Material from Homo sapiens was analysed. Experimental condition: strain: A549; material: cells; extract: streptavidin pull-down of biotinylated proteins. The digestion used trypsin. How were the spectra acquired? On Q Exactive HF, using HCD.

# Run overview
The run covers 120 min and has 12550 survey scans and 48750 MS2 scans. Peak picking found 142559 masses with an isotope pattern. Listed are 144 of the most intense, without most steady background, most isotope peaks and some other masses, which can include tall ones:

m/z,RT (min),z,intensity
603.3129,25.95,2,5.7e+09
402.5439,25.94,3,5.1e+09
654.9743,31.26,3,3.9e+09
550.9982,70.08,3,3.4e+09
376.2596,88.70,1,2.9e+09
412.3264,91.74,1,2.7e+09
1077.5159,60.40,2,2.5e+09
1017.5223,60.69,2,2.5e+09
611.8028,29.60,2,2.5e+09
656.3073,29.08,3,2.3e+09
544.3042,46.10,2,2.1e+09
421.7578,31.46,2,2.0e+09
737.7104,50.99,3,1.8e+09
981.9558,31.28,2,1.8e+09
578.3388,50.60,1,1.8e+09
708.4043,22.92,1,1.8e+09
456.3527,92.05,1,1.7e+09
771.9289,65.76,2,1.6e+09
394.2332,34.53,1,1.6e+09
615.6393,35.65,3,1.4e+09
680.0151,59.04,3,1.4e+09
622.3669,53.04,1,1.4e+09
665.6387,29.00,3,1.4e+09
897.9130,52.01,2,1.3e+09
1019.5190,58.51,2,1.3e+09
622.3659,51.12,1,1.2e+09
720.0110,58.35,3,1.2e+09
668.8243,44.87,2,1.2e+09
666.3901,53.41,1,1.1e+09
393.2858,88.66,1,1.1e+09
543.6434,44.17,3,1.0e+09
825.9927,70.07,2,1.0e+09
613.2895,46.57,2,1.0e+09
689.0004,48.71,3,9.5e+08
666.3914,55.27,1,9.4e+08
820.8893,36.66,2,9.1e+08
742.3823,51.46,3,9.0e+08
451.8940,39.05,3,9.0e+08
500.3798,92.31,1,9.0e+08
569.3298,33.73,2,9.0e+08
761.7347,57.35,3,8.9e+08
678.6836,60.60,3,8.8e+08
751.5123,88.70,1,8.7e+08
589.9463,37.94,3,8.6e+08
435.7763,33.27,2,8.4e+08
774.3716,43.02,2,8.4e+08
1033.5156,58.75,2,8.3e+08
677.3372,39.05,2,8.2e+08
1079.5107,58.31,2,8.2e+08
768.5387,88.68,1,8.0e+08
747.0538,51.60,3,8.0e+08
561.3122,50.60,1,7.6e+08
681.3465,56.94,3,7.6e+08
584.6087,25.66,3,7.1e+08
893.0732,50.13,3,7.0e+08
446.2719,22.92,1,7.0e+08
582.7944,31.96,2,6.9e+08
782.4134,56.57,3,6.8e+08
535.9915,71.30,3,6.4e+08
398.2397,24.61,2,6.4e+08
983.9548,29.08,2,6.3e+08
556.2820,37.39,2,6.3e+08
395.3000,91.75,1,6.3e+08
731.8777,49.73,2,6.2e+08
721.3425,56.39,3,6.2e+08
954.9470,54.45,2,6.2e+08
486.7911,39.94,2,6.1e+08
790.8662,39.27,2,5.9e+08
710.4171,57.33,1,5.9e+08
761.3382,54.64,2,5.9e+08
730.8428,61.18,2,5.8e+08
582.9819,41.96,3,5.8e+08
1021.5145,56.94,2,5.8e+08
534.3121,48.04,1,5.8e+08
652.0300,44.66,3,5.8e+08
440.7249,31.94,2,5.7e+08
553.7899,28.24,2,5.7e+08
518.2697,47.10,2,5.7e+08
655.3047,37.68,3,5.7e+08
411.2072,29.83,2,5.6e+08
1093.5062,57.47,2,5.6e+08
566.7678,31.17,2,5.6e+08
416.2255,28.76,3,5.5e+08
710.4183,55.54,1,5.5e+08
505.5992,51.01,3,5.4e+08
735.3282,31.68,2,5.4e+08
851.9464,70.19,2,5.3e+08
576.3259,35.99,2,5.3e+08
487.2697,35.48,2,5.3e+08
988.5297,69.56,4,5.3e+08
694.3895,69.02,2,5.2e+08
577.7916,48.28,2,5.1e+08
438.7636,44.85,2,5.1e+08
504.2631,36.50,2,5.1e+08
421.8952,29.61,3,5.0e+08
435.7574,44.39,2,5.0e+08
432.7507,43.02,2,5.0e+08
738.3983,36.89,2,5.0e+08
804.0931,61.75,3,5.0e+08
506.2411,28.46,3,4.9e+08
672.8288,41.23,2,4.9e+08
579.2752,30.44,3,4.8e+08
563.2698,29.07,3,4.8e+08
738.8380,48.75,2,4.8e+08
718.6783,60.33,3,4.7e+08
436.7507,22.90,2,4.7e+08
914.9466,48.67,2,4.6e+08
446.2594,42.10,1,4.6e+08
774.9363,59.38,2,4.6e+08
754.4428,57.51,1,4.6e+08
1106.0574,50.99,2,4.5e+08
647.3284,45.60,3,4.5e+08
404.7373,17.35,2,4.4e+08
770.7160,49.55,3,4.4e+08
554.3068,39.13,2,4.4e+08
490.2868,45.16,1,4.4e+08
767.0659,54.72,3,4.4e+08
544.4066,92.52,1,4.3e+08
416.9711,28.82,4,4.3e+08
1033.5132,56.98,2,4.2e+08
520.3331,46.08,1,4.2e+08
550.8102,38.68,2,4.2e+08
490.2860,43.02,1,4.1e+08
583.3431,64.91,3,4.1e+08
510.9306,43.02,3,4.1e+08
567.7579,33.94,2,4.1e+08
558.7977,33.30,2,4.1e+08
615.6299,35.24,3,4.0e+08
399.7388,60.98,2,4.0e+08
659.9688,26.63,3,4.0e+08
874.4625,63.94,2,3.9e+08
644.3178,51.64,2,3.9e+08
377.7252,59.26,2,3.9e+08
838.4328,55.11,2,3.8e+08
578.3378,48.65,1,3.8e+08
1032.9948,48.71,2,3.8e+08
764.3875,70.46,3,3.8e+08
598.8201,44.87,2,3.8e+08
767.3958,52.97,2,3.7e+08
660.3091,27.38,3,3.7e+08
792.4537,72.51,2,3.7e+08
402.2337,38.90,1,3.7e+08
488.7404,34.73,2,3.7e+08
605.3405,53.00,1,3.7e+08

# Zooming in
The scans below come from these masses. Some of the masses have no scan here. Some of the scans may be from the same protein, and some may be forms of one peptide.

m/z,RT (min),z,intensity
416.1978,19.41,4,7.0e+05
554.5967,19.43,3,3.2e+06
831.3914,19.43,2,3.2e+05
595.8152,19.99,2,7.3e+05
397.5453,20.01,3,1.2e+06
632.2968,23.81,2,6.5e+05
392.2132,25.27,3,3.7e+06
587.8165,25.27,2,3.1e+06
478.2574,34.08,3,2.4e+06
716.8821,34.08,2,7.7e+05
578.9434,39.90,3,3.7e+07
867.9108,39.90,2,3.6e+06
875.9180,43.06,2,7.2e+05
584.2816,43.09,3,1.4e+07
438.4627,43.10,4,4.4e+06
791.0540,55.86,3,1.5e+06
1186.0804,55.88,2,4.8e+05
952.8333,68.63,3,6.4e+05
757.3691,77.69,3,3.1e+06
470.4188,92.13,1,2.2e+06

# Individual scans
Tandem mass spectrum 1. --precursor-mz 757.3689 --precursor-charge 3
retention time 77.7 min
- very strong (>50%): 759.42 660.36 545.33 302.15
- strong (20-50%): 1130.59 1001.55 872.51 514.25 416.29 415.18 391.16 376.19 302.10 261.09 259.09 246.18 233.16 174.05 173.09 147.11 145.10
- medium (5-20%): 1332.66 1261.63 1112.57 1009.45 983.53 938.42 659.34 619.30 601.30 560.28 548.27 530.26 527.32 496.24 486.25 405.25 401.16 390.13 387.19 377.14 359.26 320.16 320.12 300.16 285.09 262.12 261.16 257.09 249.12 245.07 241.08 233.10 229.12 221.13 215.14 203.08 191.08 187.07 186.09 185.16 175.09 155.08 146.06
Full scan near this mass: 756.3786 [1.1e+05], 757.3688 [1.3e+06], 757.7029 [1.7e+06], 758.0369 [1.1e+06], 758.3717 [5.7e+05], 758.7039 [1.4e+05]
Best hit: GTFLDAW(+15.99)EAMEELVDEGLVK at M+2
Estimated confidence: 0.55
Alternatives: GTFLDAWEAM(+15.99)EELVDEGLVK at M+2 [0.45]
The site of the modification is ambiguous.
From: Aldo-keto reductase family 1 member B15 (AKR1B15, C9JRZ8)
Ion assignments under the best match: 660.36 y6 | 759.42 y7 | 545.33 y5 | 416.29 y4 | 302.10 DEG internal | 872.51 y8 | 246.18 y2 | 1001.55 y9 | 415.18 DEGL internal | 1130.59 y10 | 233.16 FL-CO internal | 376.19 FLD internal | 259.09 EE internal | 147.11 y1 | 261.09 ME internal | 300.16 LDA internal | 187.07 DA internal | 390.13 MEE internal | 241.08 EE-H2O internal | 1261.63 y11 | 245.07 DE internal | 401.16 VDEG internal | 261.16 FL internal | 233.10 ME-CO internal | 229.12 LD internal | 221.13 TF-CO internal | 359.26 y3 | 527.32 y5-H2O | 983.53 y9-H2O | 249.12 TF internal | 1112.57 y10-H2O | 1332.66 y12 | 203.08 AM internal | 175.09 AM-CO internal

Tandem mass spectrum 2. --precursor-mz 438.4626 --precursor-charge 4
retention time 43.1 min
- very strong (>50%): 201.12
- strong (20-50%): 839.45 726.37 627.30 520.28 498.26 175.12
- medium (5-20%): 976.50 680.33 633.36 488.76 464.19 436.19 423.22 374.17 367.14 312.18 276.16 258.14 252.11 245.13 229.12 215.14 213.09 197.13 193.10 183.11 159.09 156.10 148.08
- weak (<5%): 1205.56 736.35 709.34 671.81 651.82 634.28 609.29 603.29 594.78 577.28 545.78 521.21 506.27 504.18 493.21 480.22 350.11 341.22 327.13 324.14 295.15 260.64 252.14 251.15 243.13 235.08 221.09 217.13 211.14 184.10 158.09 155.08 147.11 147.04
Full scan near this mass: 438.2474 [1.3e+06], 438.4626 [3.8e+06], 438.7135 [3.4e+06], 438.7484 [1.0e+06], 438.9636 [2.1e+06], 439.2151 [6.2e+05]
Best hit: DLYGPDNHLVEWHR
Estimated confidence: 0.99
From: SWI/SNF-related matrix-associated actin-dependent regulator of chromatin subfamily D member 3 (SMARCD3, Q6STE5) (or a close relative)
Ion assignments: 201.12 a2 | 726.37 y5 | 627.30 y4 | 839.45 y6 | 175.12 y1 | 498.26 y3 | 464.19 PDNH internal | 312.18 y2 | 229.12 b2 | 374.17 b3-H2O | 680.33 y11^2+ | 159.09 W immonium | 488.76 y7^2+ | 193.10 YG-CO internal | 976.50 y7 | 367.14 DNH internal | 252.11 NH internal | 213.09 PD internal | 603.29 y9^2+ | 577.28 PDNHL internal | 221.09 YG internal | 609.29 y4-H2O | 671.81 y11-NH3^2+ | 251.15 HL internal | 651.82 y10^2+ | 545.78 y8^2+ | 295.15 y2-NH3 | 480.22 DNHL internal | 594.78 y9-NH3^2+ | 327.13 PDN internal | 324.14 WH internal | 155.08 GP internal | 709.34 y5-NH3 | 158.09 y1-NH3

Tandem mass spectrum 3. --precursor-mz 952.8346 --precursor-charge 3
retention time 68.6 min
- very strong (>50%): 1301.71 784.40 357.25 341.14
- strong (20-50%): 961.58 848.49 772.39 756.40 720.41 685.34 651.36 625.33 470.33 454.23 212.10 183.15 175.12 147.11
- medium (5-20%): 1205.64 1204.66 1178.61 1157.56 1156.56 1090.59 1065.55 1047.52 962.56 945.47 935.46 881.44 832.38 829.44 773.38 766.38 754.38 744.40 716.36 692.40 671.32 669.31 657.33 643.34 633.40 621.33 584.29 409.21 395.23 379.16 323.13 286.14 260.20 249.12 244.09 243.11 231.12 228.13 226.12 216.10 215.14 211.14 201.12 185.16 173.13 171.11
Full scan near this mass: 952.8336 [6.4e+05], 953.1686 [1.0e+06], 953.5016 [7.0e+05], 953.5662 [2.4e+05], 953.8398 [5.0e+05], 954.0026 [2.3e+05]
Best hit: ISSLM(+15.99)HVPPSLFTEPNEISQYLPIK
Estimated confidence: 0.99
From: TIP41-like protein (TIPRL, O75663)
Ion assignments: 784.40 b7 | 357.25 y3 | 1301.71 y11 | 341.14 EPN internal | 848.49 y7 | 147.11 y1 | 212.10 PN internal | 720.41 b7-CH4SO | 685.34 b6 | 183.15 LP-CO internal | 756.40 a7 | 454.23 PNEI internal | 470.33 y4 | 961.58 y8 | 651.36 y11^2+ | 211.14 LP internal | 244.09 NE internal | 201.12 b2 | 657.33 a6 | 633.40 y5 | 173.13 a2 | 1204.66 y10 | 379.16 SQY internal | 1065.55 b10 | 643.34 PPSLFT internal | 216.10 SQ internal | 1178.61 b11 | 249.12 FT internal | 881.44 b8 | 323.13 EPN-H2O internal | 395.23 PPSL internal | 766.38 b7-H2O | 1047.52 b10-H2O | 260.20 y2

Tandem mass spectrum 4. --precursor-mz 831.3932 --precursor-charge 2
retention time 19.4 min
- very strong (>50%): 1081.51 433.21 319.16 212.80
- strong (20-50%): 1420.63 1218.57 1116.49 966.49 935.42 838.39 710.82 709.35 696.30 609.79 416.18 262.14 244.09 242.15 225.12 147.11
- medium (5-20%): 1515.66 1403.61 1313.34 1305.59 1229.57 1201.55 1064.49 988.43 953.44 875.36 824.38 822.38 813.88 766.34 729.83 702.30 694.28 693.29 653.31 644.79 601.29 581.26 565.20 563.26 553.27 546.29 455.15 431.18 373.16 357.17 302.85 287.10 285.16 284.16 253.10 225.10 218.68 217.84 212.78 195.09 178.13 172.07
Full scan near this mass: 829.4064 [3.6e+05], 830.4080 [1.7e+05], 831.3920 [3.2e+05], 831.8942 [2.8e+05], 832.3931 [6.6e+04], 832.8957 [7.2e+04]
Best hit: LQDSHDKEYINGDK
Estimated confidence: 0.99
From: SWI/SNF-related matrix-associated actin-dependent regulator of chromatin subfamily D member 3 (SMARCD3, Q6STE5)
Ion assignments: 433.21 y4 | 319.16 y3 | 1081.51 y9 | 147.11 y1 | 696.30 b6 | 1116.49 b9 | 966.49 y8 | 242.15 b2 | 709.35 y6 | 1420.63 y12 | 609.79 y10^2+ | 416.18 y4-NH3 | 262.14 y2 | 244.09 QD internal | 710.82 y12^2+ | 225.12 b2-NH3 | 838.39 y7 | 1218.57 y10 | 935.42 b8-H2O | 766.34 y13-NH3^2+ | 455.15 DSHD internal | 653.31 y11^2+ | 1229.57 b10 | 822.38 precursor-H2O^2+ | 1305.59 y11 | 824.38 b7 | 546.29 y5 | 253.10 HD internal | 553.27 a5 | 563.26 b5-H2O | 702.30 y12-NH3^2+ | 953.44 b8 | 1403.61 y12-NH3 | 225.10 SH internal | 1201.55 y10-NH3 | 581.26 b5 | 1064.49 y9-NH3 | 172.07 NG internal | 1515.66 b13 | 357.17 b3 | 644.79 y11-NH3^2+ | 287.10 NGD internal

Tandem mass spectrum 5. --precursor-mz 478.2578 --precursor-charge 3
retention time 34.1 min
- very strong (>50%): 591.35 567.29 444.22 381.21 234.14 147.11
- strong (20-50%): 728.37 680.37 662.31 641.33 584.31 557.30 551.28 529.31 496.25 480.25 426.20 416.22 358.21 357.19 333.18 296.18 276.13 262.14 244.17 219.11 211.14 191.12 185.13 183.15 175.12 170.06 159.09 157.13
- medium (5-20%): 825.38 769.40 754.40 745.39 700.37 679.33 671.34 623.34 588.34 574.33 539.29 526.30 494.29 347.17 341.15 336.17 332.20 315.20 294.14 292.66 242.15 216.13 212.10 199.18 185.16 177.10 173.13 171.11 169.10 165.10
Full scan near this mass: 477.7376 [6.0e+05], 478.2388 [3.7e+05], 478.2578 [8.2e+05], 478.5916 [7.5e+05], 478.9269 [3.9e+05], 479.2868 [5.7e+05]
Best hit: RAESLNGNPLFSK
Estimated confidence: 0.99
From: Ferrochelatase, mitochondrial (FECH, P22830)
Ion assignments: 444.22 b4 | 591.35 y5 | 381.21 y3 | 147.11 y1 | 234.14 y2 | 557.30 b5 | 728.37 b7 | 529.31 a5 | 357.19 b3 | 426.20 b4-H2O | 416.22 a4 | 358.21 PLF internal | 296.18 y5^2+ | 671.34 b6 | 336.17 b6^2+ | 539.29 b5-H2O | 700.37 a7 | 494.29 y4 | 574.33 y5-NH3 | 216.13 y2-H2O | 745.39 y7-NH3 | 825.38 b8-NH3
Looks chimeric with: STHGLAILGPENPK, charge 3, m/z 478.60; its peaks: 244.17 y2 | 496.25 b5 | 567.29 b6 | 584.31 y5 | 641.33 y6 | 680.37 b7

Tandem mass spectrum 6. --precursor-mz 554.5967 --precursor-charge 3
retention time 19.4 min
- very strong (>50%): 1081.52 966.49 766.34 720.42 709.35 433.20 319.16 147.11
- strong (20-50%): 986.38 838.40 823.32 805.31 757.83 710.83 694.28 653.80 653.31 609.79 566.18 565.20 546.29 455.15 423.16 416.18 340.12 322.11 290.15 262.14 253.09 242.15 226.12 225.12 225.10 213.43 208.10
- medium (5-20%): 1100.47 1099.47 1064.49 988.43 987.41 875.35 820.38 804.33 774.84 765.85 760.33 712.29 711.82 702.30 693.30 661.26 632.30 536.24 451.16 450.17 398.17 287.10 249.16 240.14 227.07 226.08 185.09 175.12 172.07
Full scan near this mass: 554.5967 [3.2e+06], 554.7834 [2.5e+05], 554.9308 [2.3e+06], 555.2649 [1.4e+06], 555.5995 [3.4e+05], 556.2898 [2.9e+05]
The same neutral mass as scan 4, in a different charge state and at about the same time. Shared peaks include scan 4's y5, y6, y7, y8, y9, y10^2+, y11^2+ and y12^2+.
Best hit: LQDSHDKEYINGDK
Estimated confidence: 0.99
From: SWI/SNF-related matrix-associated actin-dependent regulator of chromatin subfamily D member 3 (SMARCD3, Q6STE5)
Ion assignments: 433.20 y4 | 766.34 y13-NH3^2+ | 319.16 y3 | 147.11 y1 | 709.35 y6 | 1081.52 y9 | 966.49 y8 | 609.79 y10^2+ | 838.40 y7 | 710.83 y12^2+ | 416.18 y4-NH3 | 546.29 y5 | 262.14 y2 | 653.31 y11^2+ | 253.09 HD internal | 455.15 DSHD internal | 340.12 DSH internal | 242.15 b2 | 225.10 SH internal | 225.12 b2-NH3 | 322.11 DSH-H2O internal | 765.85 y13-H2O^2+ | 820.38 y7-H2O | 702.30 y12-NH3^2+ | 172.07 NG internal | 1064.49 y9-NH3 | 1100.47 b9-NH3 M+1 | 1099.47 b9-NH3 | 287.10 NGD internal

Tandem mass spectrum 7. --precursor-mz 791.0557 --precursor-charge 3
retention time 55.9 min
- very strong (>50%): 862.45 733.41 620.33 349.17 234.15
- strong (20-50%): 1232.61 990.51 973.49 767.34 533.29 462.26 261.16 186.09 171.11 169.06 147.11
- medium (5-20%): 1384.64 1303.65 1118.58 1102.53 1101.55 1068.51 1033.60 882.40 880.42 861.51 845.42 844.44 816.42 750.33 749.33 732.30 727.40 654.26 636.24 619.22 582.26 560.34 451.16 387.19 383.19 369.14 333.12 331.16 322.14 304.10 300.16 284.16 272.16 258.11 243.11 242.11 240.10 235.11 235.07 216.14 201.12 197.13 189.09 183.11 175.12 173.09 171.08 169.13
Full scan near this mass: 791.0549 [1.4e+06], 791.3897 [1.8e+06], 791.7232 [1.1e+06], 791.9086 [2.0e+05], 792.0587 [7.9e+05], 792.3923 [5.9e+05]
Best hit: GQM(+15.99)SSFLLSTANQQEISALDSK
Estimated confidence: 0.99
From: SWI/SNF-related matrix-associated actin-dependent regulator of chromatin subfamily D member 3 (SMARCD3, Q6STE5)
Ion assignments: 620.33 y6 | 234.15 y2 | 862.45 y8 | 349.17 y3 | 733.41 y7 | 186.09 b2 | 462.26 y4 | 533.29 y5 | 990.51 y9 | 767.34 b7 | 169.06 b2-NH3 | 973.49 y9-NH3 | 1232.61 y11 | 147.11 y1 | 235.07 M(+15.99)S internal | 243.11 NQ internal | 880.42 b8 | 300.16 ALD internal | 333.12 b3 | 844.44 y8-H2O | 749.33 b7-H2O | 1101.55 y10-NH3 | 387.19 SALD internal | 654.26 b6 | 171.08 ST-H2O internal | 201.12 LS internal | 240.10 QE-H2O internal | 235.11 SF internal | 1118.58 y10 | 816.42 b8-CH4SO | 1068.51 b10 | 216.14 y2-H2O | 189.09 ST internal | 1303.65 y12 | 258.11 QE internal | 331.16 y3-H2O | 636.24 b6-H2O | 183.11 LS-H2O internal | 322.14 SSF internal | 845.42 y8-NH3 | 173.09 TA internal

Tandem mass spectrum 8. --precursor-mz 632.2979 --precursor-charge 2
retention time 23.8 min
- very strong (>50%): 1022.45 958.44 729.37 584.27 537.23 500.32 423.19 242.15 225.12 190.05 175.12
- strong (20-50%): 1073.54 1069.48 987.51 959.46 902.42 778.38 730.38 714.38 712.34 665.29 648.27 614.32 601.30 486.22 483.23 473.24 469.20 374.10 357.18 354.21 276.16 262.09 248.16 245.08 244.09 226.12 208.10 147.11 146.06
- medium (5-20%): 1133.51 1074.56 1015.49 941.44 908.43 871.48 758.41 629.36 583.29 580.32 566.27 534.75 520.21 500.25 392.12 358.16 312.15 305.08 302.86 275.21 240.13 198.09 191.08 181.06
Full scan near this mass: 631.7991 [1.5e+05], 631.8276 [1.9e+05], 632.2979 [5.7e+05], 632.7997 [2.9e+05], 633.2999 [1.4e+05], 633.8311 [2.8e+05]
Best hit: LQDEIQNM(+15.99)KE
Estimated confidence: 0.99
From: Vimentin (VIM, P08670)
Ion assignments: 242.15 b2 | 958.44 y8-CH4SO | 537.23 y4 | 423.19 y3 | 1022.45 y8 | 225.12 b2-NH3 | 276.16 y2 | 648.27 y5-NH3 | 357.18 b3 | 486.22 b4 | 601.30 y5-CH4SO | 778.38 y6 | 714.38 y6-CH4SO | 665.29 y5 | 469.20 b4-NH3 | 358.16 DEI internal | 520.21 y4-NH3

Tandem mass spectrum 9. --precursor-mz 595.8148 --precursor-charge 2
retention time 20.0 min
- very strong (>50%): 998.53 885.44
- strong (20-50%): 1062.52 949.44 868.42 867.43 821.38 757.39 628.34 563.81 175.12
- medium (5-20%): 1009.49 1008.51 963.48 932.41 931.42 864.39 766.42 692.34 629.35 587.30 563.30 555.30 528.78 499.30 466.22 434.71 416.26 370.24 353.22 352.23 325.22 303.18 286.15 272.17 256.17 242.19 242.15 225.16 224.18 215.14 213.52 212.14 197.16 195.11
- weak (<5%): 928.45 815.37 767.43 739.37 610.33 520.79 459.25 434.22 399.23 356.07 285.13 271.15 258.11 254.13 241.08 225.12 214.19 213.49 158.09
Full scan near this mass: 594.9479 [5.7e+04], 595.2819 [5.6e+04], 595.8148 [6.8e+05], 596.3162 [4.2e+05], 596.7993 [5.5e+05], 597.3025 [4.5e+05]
Best hit: KLQEEM(+15.99)LQR
Estimated confidence: 0.99
From: Vimentin (VIM, P08670)
Ion assignments: 885.44 y7-CH4SO | 998.53 y8-CH4SO | 757.39 y6-CH4SO | 949.44 y7 | 175.12 y1 | 563.81 precursor-CH4SO^2+ | 628.34 y5-CH4SO | 1062.52 y8 | 821.38 y6 | 499.30 y4-CH4SO | 352.23 b3-H2O | 692.34 y5 | 416.26 y3 | 224.18 b2-H2O | 303.18 y2 | 242.19 b2 | 466.22 y7-H2O^2+ | 932.41 y7-NH3 | 225.16 b2-NH3 | 286.15 y2-NH3 | 931.42 y7-H2O | 353.22 b3-NH3 | 370.24 b3 | 563.30 y4 | 587.30 precursor-NH3^2+ | 214.19 a2 | 158.09 y1-NH3 | 399.23 y3-NH3

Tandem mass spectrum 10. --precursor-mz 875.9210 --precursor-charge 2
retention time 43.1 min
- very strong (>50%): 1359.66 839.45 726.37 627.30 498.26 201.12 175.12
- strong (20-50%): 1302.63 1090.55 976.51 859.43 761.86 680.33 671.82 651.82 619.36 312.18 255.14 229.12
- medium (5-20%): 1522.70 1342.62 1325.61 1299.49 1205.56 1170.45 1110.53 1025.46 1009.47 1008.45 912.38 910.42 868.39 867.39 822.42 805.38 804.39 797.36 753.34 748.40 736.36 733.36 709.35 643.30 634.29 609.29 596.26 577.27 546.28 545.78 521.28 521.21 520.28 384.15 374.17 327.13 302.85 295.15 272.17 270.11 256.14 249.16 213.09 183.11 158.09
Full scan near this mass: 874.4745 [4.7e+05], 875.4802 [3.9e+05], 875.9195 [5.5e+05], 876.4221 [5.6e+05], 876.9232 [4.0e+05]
Same neutral mass as scan 2, in a different charge state and at about the same time. Recurring here: that scan's y3, y4, y5, y6, y7, y8^2+, y10^2+ and y11^2+.
Best hit: DLYGPDNHLVEWHR
Estimated confidence: 0.99
From: SWI/SNF-related matrix-associated actin-dependent regulator of chromatin subfamily D member 3 (SMARCD3, Q6STE5) (or a close relative)
Ion assignments: 175.12 y1 | 201.12 a2 | 839.45 y6 | 726.37 y5 | 498.26 y3 | 627.30 y4 | 1359.66 y11 | 680.33 y11^2+ | 976.51 y7 | 1090.55 y8 | 312.18 y2 | 229.12 b2 | 1302.63 y10 | 651.82 y10^2+ | 761.86 y12^2+ | 671.82 y11-NH3^2+ | 1025.46 b9 | 1522.70 y12 | 643.30 y10-NH3^2+ | 709.35 y5-NH3 | 1205.56 y9 | 753.34 y12-NH3^2+ | 822.42 y6-NH3 | 327.13 PDN internal | 1008.45 b9-NH3 | 270.11 GPD internal | 213.09 PD internal | 295.15 y2-NH3 | 158.09 y1-NH3 | 577.27 PDNHL internal | 374.17 b3-H2O | 384.15 GPDN internal | 609.29 y4-H2O | 1342.62 y11-NH3 | 912.38 b8 | 545.78 y8^2+

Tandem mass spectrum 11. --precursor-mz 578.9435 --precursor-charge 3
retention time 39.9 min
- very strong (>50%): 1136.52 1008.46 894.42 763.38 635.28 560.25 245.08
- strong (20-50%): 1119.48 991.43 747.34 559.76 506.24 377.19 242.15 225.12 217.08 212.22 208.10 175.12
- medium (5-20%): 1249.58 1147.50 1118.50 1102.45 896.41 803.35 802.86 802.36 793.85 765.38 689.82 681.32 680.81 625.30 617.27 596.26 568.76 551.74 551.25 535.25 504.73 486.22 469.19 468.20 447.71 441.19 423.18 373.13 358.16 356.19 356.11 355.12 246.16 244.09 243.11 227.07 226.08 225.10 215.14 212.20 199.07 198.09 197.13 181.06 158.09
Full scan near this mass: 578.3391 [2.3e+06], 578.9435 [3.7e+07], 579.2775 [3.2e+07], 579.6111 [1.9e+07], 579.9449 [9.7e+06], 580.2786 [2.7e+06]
Against scan 8, this peptide measures about 471.23 Da heavier. Shared peaks include scan 8's b2 and b4. Shifted by that mass: that scan's y3 to 894.42 (y7 here), y4 to 1008.46 (y8 here), y5 to 1136.52 (y9 here).
Best hit: LQDEIQNMKEEMAR
Estimated confidence: 0.99
From: Vimentin (VIM, P08670)
Ion assignments: 1008.46 y8 | 763.38 y6 | 635.28 y5 | 245.08 DE internal | 1136.52 y9 | 894.42 y7 | 560.25 y9-NH3^2+ | 506.24 y4 | 242.15 b2 | 175.12 y1 | 1119.48 y9-NH3 | 559.76 y9-H2O^2+ | 991.43 y8-NH3 | 377.19 y3 | 225.12 b2-NH3 | 217.08 DE-CO internal | 747.34 y12^2+ | 625.30 y10^2+ | 802.86 y13-NH3^2+ | 227.07 DE-H2O internal | 246.16 y2 | 244.09 QD internal | 373.13 QDE internal | 358.16 DEI internal | 504.73 y8^2+ | 486.22 b4 | 243.11 QN internal | 468.20 b4-H2O | 617.27 y5-H2O | 355.12 QDE-H2O internal | 1118.50 y9-H2O | 689.82 y11^2+ | 568.76 y9^2+ | 681.32 y11-NH3^2+ | 680.81 y11-H2O^2+ | 158.09 y1-NH3 | 469.19 b4-NH3 | 356.19 IQN internal | 802.36 y13-H2O^2+ | 447.71 y7^2+

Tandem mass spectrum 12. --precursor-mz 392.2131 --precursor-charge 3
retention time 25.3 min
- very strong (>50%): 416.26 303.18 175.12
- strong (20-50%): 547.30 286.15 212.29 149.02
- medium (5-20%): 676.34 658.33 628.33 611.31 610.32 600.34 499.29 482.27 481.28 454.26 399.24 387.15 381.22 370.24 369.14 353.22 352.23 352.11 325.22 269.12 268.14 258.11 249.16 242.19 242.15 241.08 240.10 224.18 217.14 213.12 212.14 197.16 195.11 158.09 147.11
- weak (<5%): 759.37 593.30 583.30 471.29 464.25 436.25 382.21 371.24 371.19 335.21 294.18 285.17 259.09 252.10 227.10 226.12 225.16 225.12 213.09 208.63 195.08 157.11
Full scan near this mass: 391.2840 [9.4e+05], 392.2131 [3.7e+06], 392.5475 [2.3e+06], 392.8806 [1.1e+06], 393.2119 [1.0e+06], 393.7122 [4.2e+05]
Against scan 9, this peptide measures about 16.00 Da lighter. The peaks in common include that scan's b2, b3, y1, y2 and y3. Moved by the same mass: that scan's y4 to 547.30, y5 to 676.34.
Best hit: KLQEEMLQR
Estimated confidence: 0.99
From: Vimentin (VIM, P08670)
Ion assignments: 416.26 y3 | 303.18 y2 | 175.12 y1 | 547.30 y4 | 286.15 y2-NH3 | 242.19 b2 | 628.33 b5 | 242.15 LQ internal | 241.08 EE-H2O internal | 499.29 b4 | 370.24 b3 | 258.11 QE internal | 610.32 b5-H2O | 353.22 b3-NH3 | 399.24 y3-NH3 | 352.23 b3-H2O | 387.15 QEE internal | 481.28 b4-H2O | 158.09 y1-NH3 | 482.27 b4-NH3 | 676.34 y5 | 658.33 y5-H2O | 240.10 QE-H2O internal | 369.14 QEE-H2O internal | 224.18 b2-H2O | 600.34 a5 | 611.31 b5-NH3 | 285.17 y2-H2O | 208.63 y3^2+ | 157.11 y1-H2O | 225.16 b2-NH3 | 259.09 EE internal | 371.19 LQE internal | 759.37 b6 | 471.29 a4

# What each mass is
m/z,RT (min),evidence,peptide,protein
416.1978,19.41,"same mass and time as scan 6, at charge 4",LQDSHDKEYINGDK,SMARCD3
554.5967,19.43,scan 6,LQDSHDKEYINGDK,SMARCD3
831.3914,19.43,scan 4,LQDSHDKEYINGDK,SMARCD3
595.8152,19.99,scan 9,KLQEEM(+15.99)LQR,VIM
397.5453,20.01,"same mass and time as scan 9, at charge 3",KLQEEM(+15.99)LQR,VIM
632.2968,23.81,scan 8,LQDEIQNM(+15.99)KE,VIM
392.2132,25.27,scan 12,KLQEEMLQR,VIM
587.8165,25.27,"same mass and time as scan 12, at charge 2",KLQEEMLQR,VIM
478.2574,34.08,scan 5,RAESLNGNPLFSK,FECH
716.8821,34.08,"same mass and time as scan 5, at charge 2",RAESLNGNPLFSK,FECH
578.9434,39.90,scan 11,LQDEIQNMKEEMAR,VIM
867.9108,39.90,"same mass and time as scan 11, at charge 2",LQDEIQNMKEEMAR,VIM
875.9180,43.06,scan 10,DLYGPDNHLVEWHR,SMARCD3 (or a close relative)
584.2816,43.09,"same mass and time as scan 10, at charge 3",DLYGPDNHLVEWHR,SMARCD3 (or a close relative)
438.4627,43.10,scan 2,DLYGPDNHLVEWHR,SMARCD3 (or a close relative)
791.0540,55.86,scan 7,GQM(+15.99)SSFLLSTANQQEISALDSK,SMARCD3
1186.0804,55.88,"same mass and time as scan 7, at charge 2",GQM(+15.99)SSFLLSTANQQEISALDSK,SMARCD3
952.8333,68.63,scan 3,ISSLM(+15.99)HVPPSLFTEPNEISQYLPIK,TIPRL
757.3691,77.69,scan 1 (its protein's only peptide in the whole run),GTFLDAW(+15.99)EAMEELVDEGLVK at M+2 (site uncertain),AKR1B15 (rests on one peptide)
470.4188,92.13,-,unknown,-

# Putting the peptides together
- Scans 2, 4, 6, 7 and 10: 3 peptides of SWI/SNF-related matrix-associated actin-dependent regulator of chromatin subfamily D member 3 (SMARCD3, Q6STE5). These scans cover residues 215-228, 296-309 and 370-391 of its 483 residues. 1 of the peptides could also come from a close relative.
- Scans 8, 9, 11 and 12: 3 peptides of Vimentin (VIM, P08670). These scans cover residues 188-196 and 365-378 of its 466 residues.